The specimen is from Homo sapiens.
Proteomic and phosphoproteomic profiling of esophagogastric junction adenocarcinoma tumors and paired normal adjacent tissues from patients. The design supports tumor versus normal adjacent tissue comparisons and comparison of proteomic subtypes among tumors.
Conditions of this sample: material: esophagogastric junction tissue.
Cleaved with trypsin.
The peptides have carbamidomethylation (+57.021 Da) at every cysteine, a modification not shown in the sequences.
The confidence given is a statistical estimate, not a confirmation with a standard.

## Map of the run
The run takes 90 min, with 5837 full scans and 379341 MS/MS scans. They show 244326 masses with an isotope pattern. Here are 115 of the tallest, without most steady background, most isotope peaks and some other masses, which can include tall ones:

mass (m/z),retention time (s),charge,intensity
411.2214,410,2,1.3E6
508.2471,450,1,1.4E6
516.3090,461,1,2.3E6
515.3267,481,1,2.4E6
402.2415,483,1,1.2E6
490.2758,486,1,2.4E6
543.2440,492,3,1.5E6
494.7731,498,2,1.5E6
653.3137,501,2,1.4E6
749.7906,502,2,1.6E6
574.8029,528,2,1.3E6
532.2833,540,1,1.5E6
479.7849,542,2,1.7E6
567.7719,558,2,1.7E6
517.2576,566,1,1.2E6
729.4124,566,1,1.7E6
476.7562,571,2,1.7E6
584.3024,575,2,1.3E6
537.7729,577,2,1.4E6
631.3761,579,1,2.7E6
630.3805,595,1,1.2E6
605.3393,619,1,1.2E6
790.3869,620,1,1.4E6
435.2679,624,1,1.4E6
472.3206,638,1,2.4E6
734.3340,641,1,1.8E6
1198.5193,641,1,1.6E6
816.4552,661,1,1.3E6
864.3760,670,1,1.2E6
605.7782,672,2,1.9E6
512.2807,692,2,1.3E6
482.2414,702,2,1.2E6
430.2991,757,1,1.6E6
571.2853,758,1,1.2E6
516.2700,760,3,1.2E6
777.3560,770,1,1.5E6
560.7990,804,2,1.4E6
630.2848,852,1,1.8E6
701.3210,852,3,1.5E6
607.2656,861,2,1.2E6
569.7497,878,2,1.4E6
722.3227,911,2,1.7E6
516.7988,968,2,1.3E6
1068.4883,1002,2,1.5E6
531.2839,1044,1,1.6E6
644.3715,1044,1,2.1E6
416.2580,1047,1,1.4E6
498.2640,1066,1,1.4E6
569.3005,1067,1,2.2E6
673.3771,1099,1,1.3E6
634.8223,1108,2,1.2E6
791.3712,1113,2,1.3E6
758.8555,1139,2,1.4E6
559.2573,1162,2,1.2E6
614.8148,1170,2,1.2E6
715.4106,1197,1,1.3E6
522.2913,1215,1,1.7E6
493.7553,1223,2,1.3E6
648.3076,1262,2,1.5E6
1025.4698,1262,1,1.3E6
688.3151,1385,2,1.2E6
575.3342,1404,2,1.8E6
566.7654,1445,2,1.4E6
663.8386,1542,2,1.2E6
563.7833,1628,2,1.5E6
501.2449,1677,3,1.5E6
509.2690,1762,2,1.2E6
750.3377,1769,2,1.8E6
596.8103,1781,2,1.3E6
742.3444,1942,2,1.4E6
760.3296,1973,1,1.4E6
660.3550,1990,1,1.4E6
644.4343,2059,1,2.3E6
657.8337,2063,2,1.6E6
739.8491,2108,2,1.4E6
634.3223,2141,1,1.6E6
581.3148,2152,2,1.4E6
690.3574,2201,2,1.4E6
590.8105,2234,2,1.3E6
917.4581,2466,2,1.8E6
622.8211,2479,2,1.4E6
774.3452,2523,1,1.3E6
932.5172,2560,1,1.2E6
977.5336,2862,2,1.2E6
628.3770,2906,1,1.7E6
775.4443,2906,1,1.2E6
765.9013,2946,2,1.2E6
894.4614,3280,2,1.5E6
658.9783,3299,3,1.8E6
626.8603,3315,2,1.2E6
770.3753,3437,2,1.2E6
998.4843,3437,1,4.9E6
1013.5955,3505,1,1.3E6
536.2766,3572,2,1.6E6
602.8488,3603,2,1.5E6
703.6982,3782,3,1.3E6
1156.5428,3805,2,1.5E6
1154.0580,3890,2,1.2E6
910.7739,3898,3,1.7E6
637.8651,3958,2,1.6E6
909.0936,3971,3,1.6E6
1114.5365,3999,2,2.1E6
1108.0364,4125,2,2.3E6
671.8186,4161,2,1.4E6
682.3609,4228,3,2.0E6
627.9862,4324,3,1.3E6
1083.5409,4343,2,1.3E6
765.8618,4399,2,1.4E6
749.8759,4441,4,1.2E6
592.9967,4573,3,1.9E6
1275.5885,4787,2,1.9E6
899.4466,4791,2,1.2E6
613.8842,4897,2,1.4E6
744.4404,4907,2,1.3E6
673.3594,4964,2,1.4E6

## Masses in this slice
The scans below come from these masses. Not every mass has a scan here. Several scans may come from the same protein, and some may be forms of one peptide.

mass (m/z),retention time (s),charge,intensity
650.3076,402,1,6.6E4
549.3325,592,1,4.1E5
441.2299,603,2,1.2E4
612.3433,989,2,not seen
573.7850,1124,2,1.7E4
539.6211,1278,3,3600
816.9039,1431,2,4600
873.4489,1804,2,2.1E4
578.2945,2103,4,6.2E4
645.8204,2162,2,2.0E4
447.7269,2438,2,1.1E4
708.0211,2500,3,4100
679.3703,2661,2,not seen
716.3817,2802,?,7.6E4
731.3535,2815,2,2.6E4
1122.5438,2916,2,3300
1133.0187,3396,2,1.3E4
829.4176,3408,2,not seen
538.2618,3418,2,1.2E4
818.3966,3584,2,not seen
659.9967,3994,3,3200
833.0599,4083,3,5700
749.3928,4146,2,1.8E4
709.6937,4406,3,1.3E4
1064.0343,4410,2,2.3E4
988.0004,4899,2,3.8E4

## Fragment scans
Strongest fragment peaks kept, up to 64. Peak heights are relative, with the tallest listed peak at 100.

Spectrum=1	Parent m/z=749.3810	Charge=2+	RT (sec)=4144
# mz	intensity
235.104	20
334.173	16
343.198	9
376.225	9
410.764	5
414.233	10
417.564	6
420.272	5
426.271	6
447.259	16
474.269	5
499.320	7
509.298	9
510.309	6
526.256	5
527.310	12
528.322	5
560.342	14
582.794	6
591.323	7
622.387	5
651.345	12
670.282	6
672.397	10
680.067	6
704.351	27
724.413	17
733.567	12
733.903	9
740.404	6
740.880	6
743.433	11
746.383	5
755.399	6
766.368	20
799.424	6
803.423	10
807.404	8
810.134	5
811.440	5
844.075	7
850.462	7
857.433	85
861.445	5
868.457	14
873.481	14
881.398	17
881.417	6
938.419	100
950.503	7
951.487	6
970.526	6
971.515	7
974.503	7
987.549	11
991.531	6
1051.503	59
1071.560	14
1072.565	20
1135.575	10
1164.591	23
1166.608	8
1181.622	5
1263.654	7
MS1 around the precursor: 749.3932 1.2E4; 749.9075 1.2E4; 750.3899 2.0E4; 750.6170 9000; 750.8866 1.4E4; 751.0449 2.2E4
Sequence: AYVLLGDDSFLER
ID confidence: almost certain
Other possibilities: none
From: ER degradation-enhancing alpha-mannosidase-like protein 3 (EDEM3, Q9BZQ6)
Fragment annotation: 235.10 b2, 334.17 b3, 376.23 int YVL, 447.26 b4, 526.26 y9^2+, 560.34 b5, 582.79 y10^2+, 651.35 y5, 766.37 y6, 881.40 y7, 938.42 y8, 1051.50 y9, 1164.59 y10, 1263.65 y11

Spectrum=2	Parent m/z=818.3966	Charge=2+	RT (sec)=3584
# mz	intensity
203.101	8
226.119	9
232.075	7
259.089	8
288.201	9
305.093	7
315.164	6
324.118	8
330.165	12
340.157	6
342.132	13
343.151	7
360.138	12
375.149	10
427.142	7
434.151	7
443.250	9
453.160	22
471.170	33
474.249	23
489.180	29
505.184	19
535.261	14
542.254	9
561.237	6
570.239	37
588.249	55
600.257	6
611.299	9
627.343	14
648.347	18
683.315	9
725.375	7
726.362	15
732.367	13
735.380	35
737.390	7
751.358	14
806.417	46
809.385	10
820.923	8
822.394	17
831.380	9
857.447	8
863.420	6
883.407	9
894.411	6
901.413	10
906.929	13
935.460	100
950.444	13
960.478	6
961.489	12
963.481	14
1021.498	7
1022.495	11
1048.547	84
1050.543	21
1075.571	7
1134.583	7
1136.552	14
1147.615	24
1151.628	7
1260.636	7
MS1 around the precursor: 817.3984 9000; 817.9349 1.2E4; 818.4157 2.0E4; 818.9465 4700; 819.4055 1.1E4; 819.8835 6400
Sequence: EETEVLEASLCSLR
ID confidence: almost certain
Other possibilities: none
From: Rab GTPase-binding effector protein 2 (RABEP2, Q9H5N1)
Fragment annotation: 259.09 b2, 288.20 y2, 330.17 int TEV, 342.13 b3-H2O, 360.14 b3, 443.25 int TEVL, 471.17 b4-H2O, 489.18 b4, 535.26 y4, 570.24 b5-H2O, 588.25 b5, 648.35 y5, 683.32 b6-H2O, 735.38 y6, 806.42 y7, 809.39 precursor-H2O^2+, 883.41 b8-H2O, 901.41 b8, 935.46 y8, 1048.55 y9, 1147.62 y10

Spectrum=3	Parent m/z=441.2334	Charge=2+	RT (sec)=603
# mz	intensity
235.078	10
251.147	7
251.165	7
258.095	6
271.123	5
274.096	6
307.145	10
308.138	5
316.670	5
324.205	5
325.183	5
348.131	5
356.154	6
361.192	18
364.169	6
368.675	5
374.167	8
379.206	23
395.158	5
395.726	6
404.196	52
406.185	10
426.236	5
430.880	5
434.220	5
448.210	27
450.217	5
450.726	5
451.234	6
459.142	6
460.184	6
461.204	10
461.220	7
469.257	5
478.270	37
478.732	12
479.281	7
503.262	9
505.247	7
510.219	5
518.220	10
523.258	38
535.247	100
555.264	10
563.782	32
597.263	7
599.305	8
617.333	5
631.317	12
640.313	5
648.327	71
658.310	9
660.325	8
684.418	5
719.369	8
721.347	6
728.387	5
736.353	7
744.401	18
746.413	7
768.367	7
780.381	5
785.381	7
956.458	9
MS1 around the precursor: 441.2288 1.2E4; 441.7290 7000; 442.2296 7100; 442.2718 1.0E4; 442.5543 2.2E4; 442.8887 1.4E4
Sequence: HLQVPCK
ID confidence: almost certain
Other possibilities: none
From: LRRN4 C-terminal-like protein (LRRN4CL, Q8ND94)
Fragment annotation: 251.15 b2, 307.15 y2, 325.18 int QVP, 361.19 b3-H2O, 379.21 b3, 404.20 y3, 478.27 b4, 503.26 y4, 631.32 y5, 744.40 y6

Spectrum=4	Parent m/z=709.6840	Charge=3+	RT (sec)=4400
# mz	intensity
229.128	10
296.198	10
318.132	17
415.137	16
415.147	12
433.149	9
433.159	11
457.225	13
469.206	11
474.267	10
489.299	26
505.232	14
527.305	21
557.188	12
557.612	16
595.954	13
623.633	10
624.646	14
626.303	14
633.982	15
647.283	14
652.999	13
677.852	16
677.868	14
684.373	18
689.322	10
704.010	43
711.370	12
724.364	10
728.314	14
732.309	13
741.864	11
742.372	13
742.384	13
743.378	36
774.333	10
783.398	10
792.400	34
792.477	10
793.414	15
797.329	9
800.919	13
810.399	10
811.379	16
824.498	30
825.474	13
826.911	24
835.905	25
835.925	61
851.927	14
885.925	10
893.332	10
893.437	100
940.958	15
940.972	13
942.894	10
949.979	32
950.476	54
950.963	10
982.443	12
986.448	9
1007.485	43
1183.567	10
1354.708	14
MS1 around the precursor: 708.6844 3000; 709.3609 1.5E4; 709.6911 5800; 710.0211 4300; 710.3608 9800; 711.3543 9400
Sequence: LDLDSTEWDDIHVVTGALK
ID confidence: highly likely
Other possibilities: none
From: Rho GTPase-activating protein 9 (ARHGAP9, Q9BRR9)
Fragment annotation: 457.23 b4, 489.30 y5, 595.95 y16^3+, 704.01 precursor-NH3^3+, 783.40 y14-H2O^2+, 792.40 y14^2+, 824.50 y8, 826.91 y15-H2O^2+, 835.93 y15^2+, 893.44 y16^2+, 940.97 y17-H2O^2+, 949.98 y17^2+, 950.48 y17^2+ isotope, 1007.49 y18^2+

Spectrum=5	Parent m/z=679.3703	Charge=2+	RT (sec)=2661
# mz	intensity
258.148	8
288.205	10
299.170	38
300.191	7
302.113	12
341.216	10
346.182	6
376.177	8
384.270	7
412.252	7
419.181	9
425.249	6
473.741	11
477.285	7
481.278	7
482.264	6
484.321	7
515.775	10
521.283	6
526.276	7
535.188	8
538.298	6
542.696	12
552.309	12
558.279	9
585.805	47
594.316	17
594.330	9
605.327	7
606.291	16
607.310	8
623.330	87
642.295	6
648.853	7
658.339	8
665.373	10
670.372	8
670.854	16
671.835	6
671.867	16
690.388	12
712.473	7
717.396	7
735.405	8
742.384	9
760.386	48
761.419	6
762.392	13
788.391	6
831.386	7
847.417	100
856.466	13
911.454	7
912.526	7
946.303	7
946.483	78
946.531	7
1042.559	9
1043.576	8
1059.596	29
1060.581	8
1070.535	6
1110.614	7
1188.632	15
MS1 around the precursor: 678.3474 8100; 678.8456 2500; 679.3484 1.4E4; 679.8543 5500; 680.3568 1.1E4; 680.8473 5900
Sequence: AVQIVSHPFFGR
ID confidence: almost certain
Other possibilities: none
From: ER degradation-enhancing alpha-mannosidase-like protein 3 (EDEM3, Q9BZQ6)
Fragment annotation: 299.17 b3, 300.19 int IVS, 341.22 int VQI, 412.25 b4, 473.74 y8^2+, 521.28 y9-H2O^2+, 526.28 y4, 585.81 y10-NH3^2+, 594.32 y10^2+, 623.33 y5, 670.37 precursor-H2O^2+, 670.85 precursor-NH3^2+, 717.40 b7-H2O, 735.41 b7, 760.39 y6, 847.42 y7, 946.48 y8

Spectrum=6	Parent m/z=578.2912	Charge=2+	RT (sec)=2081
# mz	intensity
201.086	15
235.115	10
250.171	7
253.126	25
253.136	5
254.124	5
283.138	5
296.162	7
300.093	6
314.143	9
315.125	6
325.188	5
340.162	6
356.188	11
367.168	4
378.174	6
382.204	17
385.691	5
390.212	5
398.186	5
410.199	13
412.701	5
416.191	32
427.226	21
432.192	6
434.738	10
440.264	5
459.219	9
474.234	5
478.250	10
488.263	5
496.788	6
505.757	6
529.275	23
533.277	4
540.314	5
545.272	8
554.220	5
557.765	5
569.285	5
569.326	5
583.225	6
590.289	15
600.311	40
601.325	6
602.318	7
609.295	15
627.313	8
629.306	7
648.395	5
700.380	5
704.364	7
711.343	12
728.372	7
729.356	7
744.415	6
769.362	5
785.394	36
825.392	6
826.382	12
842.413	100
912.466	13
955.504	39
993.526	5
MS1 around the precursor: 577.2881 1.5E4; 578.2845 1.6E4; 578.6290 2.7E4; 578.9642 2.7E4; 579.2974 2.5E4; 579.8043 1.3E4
Sequence: not identified

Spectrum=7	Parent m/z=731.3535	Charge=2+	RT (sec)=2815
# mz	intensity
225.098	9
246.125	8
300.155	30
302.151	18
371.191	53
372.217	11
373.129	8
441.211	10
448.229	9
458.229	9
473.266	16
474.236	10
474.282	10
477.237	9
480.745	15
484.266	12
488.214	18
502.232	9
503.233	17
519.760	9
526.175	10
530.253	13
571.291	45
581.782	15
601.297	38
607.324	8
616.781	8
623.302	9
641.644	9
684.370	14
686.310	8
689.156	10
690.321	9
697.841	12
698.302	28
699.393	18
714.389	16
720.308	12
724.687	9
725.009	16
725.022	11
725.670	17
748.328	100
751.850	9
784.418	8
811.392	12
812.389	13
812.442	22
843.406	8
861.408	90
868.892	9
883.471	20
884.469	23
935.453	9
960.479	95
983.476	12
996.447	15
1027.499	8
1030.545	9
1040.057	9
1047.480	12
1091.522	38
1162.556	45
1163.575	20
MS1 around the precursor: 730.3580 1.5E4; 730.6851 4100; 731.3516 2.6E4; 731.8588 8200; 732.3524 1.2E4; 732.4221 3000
Sequence: ADIAMVICDTPQK
ID confidence: almost certain
Other possibilities: none
From: Long-chain-fatty-acid--CoA ligase 5 (ACSL5, Q9ULC5)
Fragment annotation: 300.16 b3, 302.15 int AMV, 371.19 b4, 372.22 y3, 473.27 y4, 474.24 a5, 480.75 y8^2+, 488.21 int VICD, 502.23 b5, 581.78 y10^2+, 601.30 b6, 714.39 b7, 748.33 y6, 843.41 y7-H2O, 861.41 y7, 960.48 y8, 1091.52 y9, 1162.56 y10
Likely interfering peptide: HSTSAVDLSTCFAQISHTAR/3 at m/z 730.35, with 225.10 b2, 571.29 y5, 811.39 b8, 883.47 y8, 1030.55 y9

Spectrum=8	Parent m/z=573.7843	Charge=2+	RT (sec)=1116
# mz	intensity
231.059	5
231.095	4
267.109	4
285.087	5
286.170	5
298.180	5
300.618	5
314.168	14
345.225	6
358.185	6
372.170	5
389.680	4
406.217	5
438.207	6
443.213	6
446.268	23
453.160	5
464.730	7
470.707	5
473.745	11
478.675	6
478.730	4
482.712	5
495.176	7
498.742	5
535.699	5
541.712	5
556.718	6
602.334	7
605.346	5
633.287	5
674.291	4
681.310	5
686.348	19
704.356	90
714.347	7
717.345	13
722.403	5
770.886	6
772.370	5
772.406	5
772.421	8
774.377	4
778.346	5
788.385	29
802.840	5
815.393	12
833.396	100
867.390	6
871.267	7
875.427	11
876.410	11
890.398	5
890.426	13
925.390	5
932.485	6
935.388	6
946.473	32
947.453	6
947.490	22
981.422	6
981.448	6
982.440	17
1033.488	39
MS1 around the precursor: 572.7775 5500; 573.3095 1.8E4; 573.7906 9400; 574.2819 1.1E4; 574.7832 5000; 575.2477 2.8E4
Sequence: EALEEETVAR
ID confidence: almost certain
Other possibilities: none
From: Rab GTPase-binding effector protein 2 (RABEP2, Q9H5N1)
Fragment annotation: 231.10 int ET, 314.17 b3, 345.23 y3, 443.21 b4, 446.27 y4, 473.75 y8^2+, 686.35 y6-H2O, 704.36 y6, 815.39 y7-H2O, 833.40 y7, 946.47 y8

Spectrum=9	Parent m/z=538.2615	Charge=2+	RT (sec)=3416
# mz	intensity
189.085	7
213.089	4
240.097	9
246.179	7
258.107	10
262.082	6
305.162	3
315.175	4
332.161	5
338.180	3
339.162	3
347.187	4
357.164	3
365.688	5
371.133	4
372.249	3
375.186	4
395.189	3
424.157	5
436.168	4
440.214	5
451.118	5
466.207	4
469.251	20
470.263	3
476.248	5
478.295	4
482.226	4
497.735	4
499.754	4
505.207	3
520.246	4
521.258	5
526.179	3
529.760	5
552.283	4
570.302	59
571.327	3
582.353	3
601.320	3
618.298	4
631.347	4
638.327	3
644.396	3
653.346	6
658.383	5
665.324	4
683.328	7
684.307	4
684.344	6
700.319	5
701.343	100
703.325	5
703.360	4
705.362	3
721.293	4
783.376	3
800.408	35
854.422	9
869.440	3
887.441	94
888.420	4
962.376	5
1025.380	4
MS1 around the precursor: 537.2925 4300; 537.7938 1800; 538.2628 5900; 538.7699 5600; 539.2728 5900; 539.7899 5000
Sequence: STSVMTFFR
ID confidence: almost certain
Other possibilities: none
From: Long-chain-fatty-acid--CoA ligase 5 (ACSL5, Q9ULC5)
Fragment annotation: 189.09 b2, 258.11 b3-H2O, 305.16 y2-NH3, 332.16 int VMT, 375.19 b4, 469.25 y3, 552.28 y4-H2O, 570.30 y4, 683.33 y5-H2O, 684.31 y5-NH3, 701.34 y5, 783.38 y6-NH3, 800.41 y6, 869.44 y7-H2O, 887.44 y7

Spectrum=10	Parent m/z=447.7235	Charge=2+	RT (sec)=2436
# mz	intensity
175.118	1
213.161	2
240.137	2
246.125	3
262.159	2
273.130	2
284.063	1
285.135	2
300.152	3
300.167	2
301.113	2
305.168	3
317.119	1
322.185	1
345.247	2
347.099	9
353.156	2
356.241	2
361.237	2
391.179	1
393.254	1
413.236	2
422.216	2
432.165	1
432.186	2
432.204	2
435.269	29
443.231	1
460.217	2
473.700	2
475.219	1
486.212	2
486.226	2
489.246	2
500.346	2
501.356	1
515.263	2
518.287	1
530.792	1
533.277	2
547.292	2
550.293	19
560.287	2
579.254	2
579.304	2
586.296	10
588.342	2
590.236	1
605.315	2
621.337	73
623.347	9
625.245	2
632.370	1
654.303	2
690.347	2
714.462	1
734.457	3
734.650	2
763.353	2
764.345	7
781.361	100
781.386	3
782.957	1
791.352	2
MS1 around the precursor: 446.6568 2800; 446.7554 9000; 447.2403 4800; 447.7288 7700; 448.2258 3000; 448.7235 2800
Sequence: ICADLFR
ID confidence: about even
Other possibilities: LCADLFR [about even]
Mass alone cannot separate the I and L versions.
From: Heat shock 70 kDa protein 1-like (HSPA1L, P34931) (or a close relative)
Fragment annotation for the leading candidate: 175.12 y1, 246.13 a2, 300.15 int ADL, 322.19 y2, 347.10 int CAD, 391.18 y6^2+, 435.27 y3, 533.28 y4-NH3, 550.29 y4, 621.34 y5, 763.35 y6-H2O, 764.35 y6-NH3, 781.36 y6

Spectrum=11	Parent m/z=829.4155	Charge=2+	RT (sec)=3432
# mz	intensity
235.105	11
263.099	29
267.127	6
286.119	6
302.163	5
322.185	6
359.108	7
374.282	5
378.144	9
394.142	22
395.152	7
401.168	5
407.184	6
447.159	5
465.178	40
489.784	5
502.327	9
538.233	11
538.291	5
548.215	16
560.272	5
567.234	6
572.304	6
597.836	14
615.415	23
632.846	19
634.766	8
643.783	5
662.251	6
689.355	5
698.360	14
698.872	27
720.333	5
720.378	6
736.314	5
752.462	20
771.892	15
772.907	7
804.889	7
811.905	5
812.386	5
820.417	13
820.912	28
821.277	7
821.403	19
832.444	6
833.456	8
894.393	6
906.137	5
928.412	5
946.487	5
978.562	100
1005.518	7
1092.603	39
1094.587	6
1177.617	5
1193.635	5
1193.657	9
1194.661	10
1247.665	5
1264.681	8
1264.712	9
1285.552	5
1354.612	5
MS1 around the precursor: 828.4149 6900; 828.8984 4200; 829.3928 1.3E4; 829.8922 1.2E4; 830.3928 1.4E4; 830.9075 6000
Sequence: DFMATNPEHLEILK
ID confidence: almost certain
Other possibilities: none
From: ER degradation-enhancing alpha-mannosidase-like protein 3 (EDEM3, Q9BZQ6)
Fragment annotation: 235.11 a2, 263.10 b2, 394.14 b3, 465.18 b4, 489.78 y8^2+, 502.33 y4, 538.29 y9-NH3^2+, 548.22 b5-H2O, 615.42 y5, 632.85 y11^2+, 634.77 b11-NH3^2+, 662.25 b6-H2O, 689.36 y12-H2O^2+, 698.36 y12^2+, 752.46 y6, 771.89 y13^2+, 820.42 precursor-H2O^2+, 820.91 precursor-NH3^2+, 978.56 y8, 1092.60 y9, 1193.66 y10, 1194.66 y10 isotope, 1247.67 y11-NH3, 1264.68 y11, 1285.55 b11

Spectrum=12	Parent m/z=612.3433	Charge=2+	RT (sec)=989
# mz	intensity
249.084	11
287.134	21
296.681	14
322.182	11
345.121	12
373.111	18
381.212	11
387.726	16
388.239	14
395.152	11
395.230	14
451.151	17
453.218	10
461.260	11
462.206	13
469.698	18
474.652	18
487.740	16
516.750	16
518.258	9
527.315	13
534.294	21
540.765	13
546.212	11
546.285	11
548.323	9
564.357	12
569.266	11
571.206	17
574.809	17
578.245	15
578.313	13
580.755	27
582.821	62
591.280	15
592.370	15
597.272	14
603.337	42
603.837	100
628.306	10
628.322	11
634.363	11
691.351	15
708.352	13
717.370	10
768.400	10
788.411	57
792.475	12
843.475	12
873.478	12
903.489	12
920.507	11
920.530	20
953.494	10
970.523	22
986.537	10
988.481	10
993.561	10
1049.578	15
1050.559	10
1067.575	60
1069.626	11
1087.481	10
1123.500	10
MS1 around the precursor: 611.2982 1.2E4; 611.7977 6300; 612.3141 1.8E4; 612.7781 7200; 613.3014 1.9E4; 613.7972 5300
Sequence: RPPLQSLQER
ID confidence: almost certain
Other possibilities: none
From: Rho GTPase-activating protein 9 (ARHGAP9, Q9BRR9)
Fragment annotation: 287.13 y2-NH3, 296.68 b5^2+, 534.29 y9^2+, 603.34 precursor-H2O^2+, 603.84 precursor-NH3^2+, 792.48 b7, 873.48 y7, 903.49 b8-NH3, 920.53 b8, 953.49 y8-NH3, 970.52 y8, 1049.58 b9, 1050.56 y9-NH3, 1067.58 y9

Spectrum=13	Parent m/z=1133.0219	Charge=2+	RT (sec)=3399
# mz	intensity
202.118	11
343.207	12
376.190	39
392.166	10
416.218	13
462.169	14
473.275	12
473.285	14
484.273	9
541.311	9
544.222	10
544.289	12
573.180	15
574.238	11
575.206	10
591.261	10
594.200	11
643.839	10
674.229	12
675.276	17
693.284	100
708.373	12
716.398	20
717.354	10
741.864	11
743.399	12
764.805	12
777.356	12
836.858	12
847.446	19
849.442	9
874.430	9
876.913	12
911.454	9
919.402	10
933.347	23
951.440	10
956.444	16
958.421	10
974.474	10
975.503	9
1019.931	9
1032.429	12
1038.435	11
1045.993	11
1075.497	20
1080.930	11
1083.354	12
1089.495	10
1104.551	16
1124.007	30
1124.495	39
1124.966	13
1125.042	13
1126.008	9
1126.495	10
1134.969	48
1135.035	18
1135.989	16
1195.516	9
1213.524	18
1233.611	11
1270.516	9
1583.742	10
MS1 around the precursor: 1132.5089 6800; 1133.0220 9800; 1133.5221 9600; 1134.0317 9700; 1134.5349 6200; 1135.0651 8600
Sequence: LSEDEETEVQEQMNLLNSR via the M+1 peak
ID confidence: highly likely
Other possibilities: none
From: Dystrophin (DMD, P11532)
Fragment annotation: 376.19 y3, 574.24 b5, 716.40 y6, 847.45 y7, 975.50 y8, 1032.43 b9, 1104.55 y9, 1124.01 precursor-NH3^2+

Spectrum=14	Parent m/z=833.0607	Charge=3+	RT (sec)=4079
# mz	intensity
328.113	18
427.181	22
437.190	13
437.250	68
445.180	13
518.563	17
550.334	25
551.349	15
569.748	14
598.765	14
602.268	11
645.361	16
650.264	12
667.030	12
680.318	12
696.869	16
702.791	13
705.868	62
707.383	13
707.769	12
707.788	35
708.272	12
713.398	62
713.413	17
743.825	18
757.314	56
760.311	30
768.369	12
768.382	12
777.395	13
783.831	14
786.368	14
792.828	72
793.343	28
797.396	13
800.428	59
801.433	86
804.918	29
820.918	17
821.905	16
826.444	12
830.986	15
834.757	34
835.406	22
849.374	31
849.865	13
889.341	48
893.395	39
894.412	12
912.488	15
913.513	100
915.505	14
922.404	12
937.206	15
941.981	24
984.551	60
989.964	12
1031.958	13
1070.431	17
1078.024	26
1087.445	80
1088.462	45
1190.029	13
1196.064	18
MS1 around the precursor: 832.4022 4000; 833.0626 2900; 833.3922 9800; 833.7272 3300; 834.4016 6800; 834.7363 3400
Sequence: CVEHAYEPTPDDVAISYLPLAH
ID confidence: almost certain
Other possibilities: none
From: Long-chain-fatty-acid--CoA ligase 5 (ACSL5, Q9ULC5)
Fragment annotation: 328.11 int PDD, 427.18 int PDDV, 437.25 y4, 445.18 b7^2+, 550.33 y5, 650.26 b11^2+, 696.87 y13-H2O^2+, 705.87 y13^2+, 707.79 b12^2+, 713.40 y6, 757.31 b13^2+, 760.31 b6, 783.83 b14-H2O^2+, 792.83 b14^2+, 800.43 y7, 804.92 y15^2+, 849.37 b15^2+, 889.34 b7, 913.51 y8, 984.55 y9, 1087.45 b9

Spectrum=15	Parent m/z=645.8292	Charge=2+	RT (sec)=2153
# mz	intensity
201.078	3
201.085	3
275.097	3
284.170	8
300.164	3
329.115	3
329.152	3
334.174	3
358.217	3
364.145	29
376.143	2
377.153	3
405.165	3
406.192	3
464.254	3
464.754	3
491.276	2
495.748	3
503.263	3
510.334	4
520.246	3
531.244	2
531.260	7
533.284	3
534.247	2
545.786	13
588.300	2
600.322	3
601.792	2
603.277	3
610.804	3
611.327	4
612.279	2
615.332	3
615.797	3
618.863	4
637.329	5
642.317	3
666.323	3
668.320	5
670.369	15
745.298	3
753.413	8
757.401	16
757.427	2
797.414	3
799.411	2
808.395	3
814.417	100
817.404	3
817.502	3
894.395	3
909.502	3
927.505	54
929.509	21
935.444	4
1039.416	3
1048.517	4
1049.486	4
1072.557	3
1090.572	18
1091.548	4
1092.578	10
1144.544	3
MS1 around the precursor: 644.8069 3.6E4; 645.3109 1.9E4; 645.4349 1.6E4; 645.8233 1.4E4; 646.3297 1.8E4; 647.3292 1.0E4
Sequence: AEYLGSCLLHK
ID confidence: almost certain
Other possibilities: none
From: Long-chain-fatty-acid--CoA ligase 5 (ACSL5, Q9ULC5)
Fragment annotation: 201.09 b2, 284.17 y2, 334.17 int YLG, 364.15 b3, 406.19 int EYL, 464.25 y8^2+, 464.75 y8^2+ isotope, 510.33 y4, 534.25 b5, 545.79 y9^2+, 601.79 y10-NH3^2+, 603.28 b6-H2O, 670.37 y5, 757.40 y6, 814.42 y7, 894.40 b8, 909.50 y8-H2O, 927.51 y8, 1072.56 y9-H2O, 1090.57 y9, 1144.54 b10

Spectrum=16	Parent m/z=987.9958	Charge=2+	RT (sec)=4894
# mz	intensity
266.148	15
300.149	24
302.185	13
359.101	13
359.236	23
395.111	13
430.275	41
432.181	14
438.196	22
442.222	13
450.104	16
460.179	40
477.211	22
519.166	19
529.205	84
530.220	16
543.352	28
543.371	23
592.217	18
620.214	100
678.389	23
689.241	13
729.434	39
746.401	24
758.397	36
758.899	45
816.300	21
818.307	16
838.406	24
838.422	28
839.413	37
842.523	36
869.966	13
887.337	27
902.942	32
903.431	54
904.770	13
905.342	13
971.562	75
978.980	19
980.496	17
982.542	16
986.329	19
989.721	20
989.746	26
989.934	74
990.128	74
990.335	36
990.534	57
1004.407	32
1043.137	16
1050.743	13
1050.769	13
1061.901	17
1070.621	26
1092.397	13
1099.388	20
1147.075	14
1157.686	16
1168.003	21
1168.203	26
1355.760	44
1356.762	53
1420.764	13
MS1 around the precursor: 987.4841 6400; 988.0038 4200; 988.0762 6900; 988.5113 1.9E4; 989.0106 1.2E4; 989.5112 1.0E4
Sequence: AVECCPTSVELWLALAR
ID confidence: almost certain
Other possibilities: none
From: Pre-mRNA-processing factor 6 (PRPF6, O94906)
Fragment annotation: 300.15 b3, 359.24 y3, 430.28 y4, 460.18 b4, 519.17 int CCPT, 543.35 y5, 592.22 a5, 620.21 b5, 678.39 y12^2+, 729.43 y6, 758.40 y13^2+, 758.90 y13^2+ isotope, 818.31 b7, 838.42 y14^2+, 842.52 y7, 887.34 b8-H2O, 902.94 y15^2+, 905.34 b8, 971.56 y8, 978.98 precursor-H2O^2+, 1004.41 b9, 1070.62 y9, 1157.69 y10, 1355.76 y12, 1356.76 y12 isotope

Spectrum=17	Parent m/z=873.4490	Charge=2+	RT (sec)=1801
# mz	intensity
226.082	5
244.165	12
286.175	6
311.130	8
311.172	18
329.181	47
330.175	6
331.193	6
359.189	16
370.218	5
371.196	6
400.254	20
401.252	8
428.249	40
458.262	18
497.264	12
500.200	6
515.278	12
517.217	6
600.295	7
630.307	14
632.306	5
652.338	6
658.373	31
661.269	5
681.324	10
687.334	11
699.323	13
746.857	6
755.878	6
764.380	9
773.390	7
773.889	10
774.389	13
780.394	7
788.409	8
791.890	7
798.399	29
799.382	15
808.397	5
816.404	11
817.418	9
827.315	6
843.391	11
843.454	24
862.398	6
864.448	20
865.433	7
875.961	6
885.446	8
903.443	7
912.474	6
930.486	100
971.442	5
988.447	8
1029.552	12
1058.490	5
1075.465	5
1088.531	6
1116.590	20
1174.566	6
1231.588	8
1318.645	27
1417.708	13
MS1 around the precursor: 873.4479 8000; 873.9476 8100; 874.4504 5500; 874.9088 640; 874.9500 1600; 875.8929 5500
Sequence: LSQVSDSVSGQTVVDPK
ID confidence: almost certain
Other possibilities: none
From: Pre-mRNA-processing factor 6 (PRPF6, O94906)
Fragment annotation: 244.17 y2, 311.17 b3-H2O, 329.18 b3, 359.19 y3, 400.25 a4, 428.25 b4, 458.26 y4, 497.26 b5-H2O, 515.28 b5, 630.31 b6, 658.37 y6, 699.32 b7-H2O, 764.38 y15-H2O^2+, 773.39 y15^2+, 773.89 y15^2+ isotope, 774.39 y15^2+ 2nd isotope, 788.41 a8, 798.40 b8-H2O, 799.38 b8-NH3, 808.40 y16-NH3^2+, 816.40 b8, 843.45 y8, 864.45 precursor-H2O^2+, 903.44 b9, 912.47 y9-H2O, 930.49 y9, 1029.55 y10, 1088.53 b11, 1116.59 y11, 1318.65 y13, 1417.71 y14

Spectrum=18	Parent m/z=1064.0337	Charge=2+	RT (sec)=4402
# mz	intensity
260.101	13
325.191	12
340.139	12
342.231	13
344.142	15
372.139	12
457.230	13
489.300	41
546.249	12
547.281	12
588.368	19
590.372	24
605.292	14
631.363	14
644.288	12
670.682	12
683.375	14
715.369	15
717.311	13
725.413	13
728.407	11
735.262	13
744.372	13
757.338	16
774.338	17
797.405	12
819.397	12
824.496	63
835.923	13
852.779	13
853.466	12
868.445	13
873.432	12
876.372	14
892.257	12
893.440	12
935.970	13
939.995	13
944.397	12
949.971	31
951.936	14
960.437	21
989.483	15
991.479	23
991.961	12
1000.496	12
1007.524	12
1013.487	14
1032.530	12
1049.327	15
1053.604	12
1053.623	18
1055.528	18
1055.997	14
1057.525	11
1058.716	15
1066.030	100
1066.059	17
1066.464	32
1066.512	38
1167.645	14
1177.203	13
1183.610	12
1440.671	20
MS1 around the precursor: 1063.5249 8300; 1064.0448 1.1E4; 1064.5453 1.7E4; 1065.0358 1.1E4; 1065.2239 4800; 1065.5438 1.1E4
Same neutral mass as scan 4, in a different charge state and at about the same time. The peaks in common include scan 4's b4, y5, y8, y15^2+, y16^2+ and y17^2+.
Sequence: LDLDSTEWDDIHVVTGALK
ID confidence: highly likely
Other possibilities: none
From: Rho GTPase-activating protein 9 (ARHGAP9, Q9BRR9)
Fragment annotation: 344.14 int DLD, 457.23 b4, 489.30 y5, 588.37 y6, 774.34 b7, 824.50 y8, 835.92 y15^2+, 893.44 y16^2+, 949.97 y17^2+, 960.44 b8, 1055.53 precursor-NH3^2+, 1167.65 y11

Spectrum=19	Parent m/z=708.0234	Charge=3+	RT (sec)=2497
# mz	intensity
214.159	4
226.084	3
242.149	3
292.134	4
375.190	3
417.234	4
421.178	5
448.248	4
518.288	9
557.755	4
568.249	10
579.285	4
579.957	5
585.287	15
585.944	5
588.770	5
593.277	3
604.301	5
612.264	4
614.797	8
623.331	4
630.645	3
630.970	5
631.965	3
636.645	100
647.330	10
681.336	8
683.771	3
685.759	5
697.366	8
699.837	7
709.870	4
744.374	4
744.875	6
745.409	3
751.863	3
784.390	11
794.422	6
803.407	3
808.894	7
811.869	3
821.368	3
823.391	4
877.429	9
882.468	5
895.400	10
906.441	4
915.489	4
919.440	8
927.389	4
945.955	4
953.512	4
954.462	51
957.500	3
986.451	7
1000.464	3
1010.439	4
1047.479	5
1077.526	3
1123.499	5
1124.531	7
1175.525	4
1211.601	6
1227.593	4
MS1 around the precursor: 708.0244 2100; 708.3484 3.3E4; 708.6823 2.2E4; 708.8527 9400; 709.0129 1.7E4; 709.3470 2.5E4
Sequence: TIPGHEFLLQSDHETELR
ID confidence: almost certain
Other possibilities: none
From: Rho GTPase-activating protein 9 (ARHGAP9, Q9BRR9)
Fragment annotation: 421.18 int PGHE, 518.29 y4, 557.76 y9^2+, 568.25 int PGHEF, 636.65 y16^3+, 647.33 y5, 681.34 int PGHEFL, 744.37 y12^2+, 744.88 y12^2+ isotope, 784.39 y6, 808.89 y13^2+, 877.43 y14^2+, 945.96 y16-NH3^2+, 954.46 y16^2+, 986.45 y8, 1227.59 y10

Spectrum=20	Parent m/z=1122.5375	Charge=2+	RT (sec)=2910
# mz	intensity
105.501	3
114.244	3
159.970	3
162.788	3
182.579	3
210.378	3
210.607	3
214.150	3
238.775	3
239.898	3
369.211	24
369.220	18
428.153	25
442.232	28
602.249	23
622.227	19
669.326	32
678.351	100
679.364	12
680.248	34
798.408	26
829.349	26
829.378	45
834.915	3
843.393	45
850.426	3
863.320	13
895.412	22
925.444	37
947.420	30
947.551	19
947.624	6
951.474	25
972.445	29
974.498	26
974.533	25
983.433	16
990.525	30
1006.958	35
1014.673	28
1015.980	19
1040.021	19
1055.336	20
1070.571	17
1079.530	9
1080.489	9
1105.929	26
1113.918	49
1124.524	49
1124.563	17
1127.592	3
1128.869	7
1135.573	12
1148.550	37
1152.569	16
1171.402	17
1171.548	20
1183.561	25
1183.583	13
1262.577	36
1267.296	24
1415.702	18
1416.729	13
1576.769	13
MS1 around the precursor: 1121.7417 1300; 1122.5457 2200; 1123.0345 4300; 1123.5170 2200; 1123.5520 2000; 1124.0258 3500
Sequence: VGPAACLCPGLSSPAQPPDPPR
ID confidence: highly likely
Other possibilities: none
From: LRRN4 C-terminal-like protein (LRRN4CL, Q8ND94)
Fragment annotation: 369.22 y3, 669.33 b7, 678.35 y6, 829.38 b8, 974.50 y9, 983.43 b10, 1148.55 y11, 1183.56 b12, 1415.70 y14

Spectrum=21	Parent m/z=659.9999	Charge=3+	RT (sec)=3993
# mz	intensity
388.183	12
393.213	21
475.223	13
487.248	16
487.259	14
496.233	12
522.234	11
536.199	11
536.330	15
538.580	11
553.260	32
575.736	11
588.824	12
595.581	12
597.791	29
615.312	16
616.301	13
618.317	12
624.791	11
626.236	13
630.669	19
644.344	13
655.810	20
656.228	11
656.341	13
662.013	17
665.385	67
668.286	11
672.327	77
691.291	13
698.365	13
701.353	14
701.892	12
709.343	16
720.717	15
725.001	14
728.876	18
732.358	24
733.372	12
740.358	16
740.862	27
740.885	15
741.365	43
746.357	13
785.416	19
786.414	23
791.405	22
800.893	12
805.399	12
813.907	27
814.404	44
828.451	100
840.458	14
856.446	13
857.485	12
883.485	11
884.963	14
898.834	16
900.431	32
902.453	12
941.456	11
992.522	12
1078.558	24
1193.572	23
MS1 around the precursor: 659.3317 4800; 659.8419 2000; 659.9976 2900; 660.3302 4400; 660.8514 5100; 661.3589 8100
Sequence: KDSGVGAGIDSYYEYLLK
ID confidence: highly likely
Other possibilities: none
From: ER degradation-enhancing alpha-mannosidase-like protein 3 (EDEM3, Q9BZQ6)
Fragment annotation: 388.18 b4, 393.21 b9^2+, 487.25 b5, 487.26 y7-H2O^2+, 615.31 b7, 665.39 y5, 672.33 b8, 709.34 y12-NH3^2+, 746.36 y13^2+, 785.42 b9, 828.45 y6, 900.43 b10, 1078.56 y8, 1193.57 y9

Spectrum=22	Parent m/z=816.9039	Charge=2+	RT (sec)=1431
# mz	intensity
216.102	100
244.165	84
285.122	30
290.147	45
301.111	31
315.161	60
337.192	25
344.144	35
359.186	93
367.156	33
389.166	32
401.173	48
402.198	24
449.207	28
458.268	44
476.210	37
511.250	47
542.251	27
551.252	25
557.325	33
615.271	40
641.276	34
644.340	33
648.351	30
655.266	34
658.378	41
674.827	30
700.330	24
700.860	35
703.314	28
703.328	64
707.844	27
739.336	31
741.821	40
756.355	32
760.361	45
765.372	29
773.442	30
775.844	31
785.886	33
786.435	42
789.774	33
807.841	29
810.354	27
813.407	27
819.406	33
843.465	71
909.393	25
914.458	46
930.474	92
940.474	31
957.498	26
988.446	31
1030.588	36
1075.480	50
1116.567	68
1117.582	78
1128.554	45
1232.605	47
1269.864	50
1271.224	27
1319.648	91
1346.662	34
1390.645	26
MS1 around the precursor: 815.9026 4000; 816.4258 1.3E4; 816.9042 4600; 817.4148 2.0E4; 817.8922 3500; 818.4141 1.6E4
Relative to scan 17, the neutral mass is about 113.09 Da lighter. The peaks in common include that scan's y2, y3, y4, y6, y8 and y9. Shifted by that mass: that scan's b4 to 315.16 (b3 here), b5 to 402.20 (b4 here), b8 to 703.33 (b7 here).
Sequence: SQVSDSVSGQTVVDPK
ID confidence: almost certain
Other possibilities: none
From: Pre-mRNA-processing factor 6 (PRPF6, O94906)
Fragment annotation: 216.10 b2, 244.17 y2, 315.16 b3, 359.19 y3, 389.17 int VSDS, 402.20 b4, 458.27 y4, 557.33 y5, 658.38 y6, 700.86 y14-NH3^2+, 703.33 b7, 786.44 y7, 843.47 y8, 930.47 y9

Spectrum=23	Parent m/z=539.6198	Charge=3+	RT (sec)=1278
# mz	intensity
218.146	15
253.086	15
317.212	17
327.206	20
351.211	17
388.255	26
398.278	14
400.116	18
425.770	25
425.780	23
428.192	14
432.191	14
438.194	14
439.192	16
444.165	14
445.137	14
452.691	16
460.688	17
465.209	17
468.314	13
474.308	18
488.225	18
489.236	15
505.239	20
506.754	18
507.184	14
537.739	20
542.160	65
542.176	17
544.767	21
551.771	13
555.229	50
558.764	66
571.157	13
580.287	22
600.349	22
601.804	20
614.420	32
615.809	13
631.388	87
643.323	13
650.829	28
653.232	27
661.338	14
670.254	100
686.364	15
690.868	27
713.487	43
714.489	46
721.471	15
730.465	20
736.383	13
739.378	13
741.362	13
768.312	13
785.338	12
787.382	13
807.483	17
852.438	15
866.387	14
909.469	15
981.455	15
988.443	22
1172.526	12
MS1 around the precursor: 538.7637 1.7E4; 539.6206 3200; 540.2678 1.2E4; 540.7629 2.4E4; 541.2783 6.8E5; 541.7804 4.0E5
Sequence: KCEHDPHVLLAVAK
ID confidence: almost certain
Other possibilities: none
From: Pre-mRNA-processing factor 6 (PRPF6, O94906)
Fragment annotation: 218.15 y2, 317.21 y3, 388.26 y4, 425.78 y8^2+, 452.69 b7^2+, 474.31 y9^2+, 542.16 int CEHD, 555.23 b4, 558.76 b9^2+, 600.35 y11^2+, 614.42 y6, 631.39 int PHVLLA, 650.83 b11^2+, 653.23 b5-NH3, 670.25 b5, 713.49 y7, 736.38 y13-NH3^2+

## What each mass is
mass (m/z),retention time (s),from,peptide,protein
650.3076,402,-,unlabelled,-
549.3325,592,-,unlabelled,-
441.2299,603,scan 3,HLQVPCK,LRRN4CL
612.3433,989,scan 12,RPPLQSLQER,ARHGAP9
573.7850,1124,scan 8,EALEEETVAR,RABEP2
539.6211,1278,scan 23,KCEHDPHVLLAVAK,PRPF6
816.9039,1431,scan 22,SQVSDSVSGQTVVDPK,PRPF6
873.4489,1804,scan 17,LSQVSDSVSGQTVVDPK,PRPF6
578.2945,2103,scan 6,unlabelled,-
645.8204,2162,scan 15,AEYLGSCLLHK,ACSL5
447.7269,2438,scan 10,ICADLFR (I or L uncertain),HSPA1L (or a close relative)
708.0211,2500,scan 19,TIPGHEFLLQSDHETELR,ARHGAP9
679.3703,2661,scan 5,AVQIVSHPFFGR,EDEM3
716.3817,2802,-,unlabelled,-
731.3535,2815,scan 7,ADIAMVICDTPQK,ACSL5
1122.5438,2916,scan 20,VGPAACLCPGLSSPAQPPDPPR,LRRN4CL
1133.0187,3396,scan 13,LSEDEETEVQEQMNLLNSR via the M+1 peak,DMD
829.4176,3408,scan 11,DFMATNPEHLEILK,EDEM3
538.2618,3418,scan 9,STSVMTFFR,ACSL5
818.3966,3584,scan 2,EETEVLEASLCSLR,RABEP2
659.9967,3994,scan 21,KDSGVGAGIDSYYEYLLK,EDEM3
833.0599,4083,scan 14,CVEHAYEPTPDDVAISYLPLAH,ACSL5
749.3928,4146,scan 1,AYVLLGDDSFLER,EDEM3
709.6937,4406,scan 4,LDLDSTEWDDIHVVTGALK,ARHGAP9
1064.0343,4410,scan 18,LDLDSTEWDDIHVVTGALK,ARHGAP9
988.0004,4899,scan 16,AVECCPTSVELWLALAR,PRPF6

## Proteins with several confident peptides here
- Scans 1, 5, 11 and 21: 4 peptides of ER degradation-enhancing alpha-mannosidase-like protein 3 (EDEM3, Q9BZQ6). These scans cover residues 284-314, 580-593 and 649-660 of its 932 residues.
- Scans 2 and 8: 2 peptides of Rab GTPase-binding effector protein 2 (RABEP2, Q9H5N1). These scans cover residues 451-460 and 472-485 of its 569 residues.
- Scans 3 and 20: 2 peptides of LRRN4 C-terminal-like protein (LRRN4CL, Q8ND94). These scans cover residues 55-61 and 66-87 of its 238 residues.
- Scans 4, 12, 18 and 19: 3 peptides of Rho GTPase-activating protein 9 (ARHGAP9, Q9BRR9). These scans cover residues 407-424, 523-532 and 617-635 of its 750 residues.
- Scans 7, 9, 14 and 15: 4 peptides of Long-chain-fatty-acid--CoA ligase 5 (ACSL5, Q9ULC5). These scans cover residues 115-125, 178-190, 288-309 and 424-432 of its 683 residues.
- Scans 16, 17, 22 and 23: 4 peptides of Pre-mRNA-processing factor 6 (PRPF6, O94906). These scans cover residues 255-271, 426-442 and 836-849 of its 941 residues.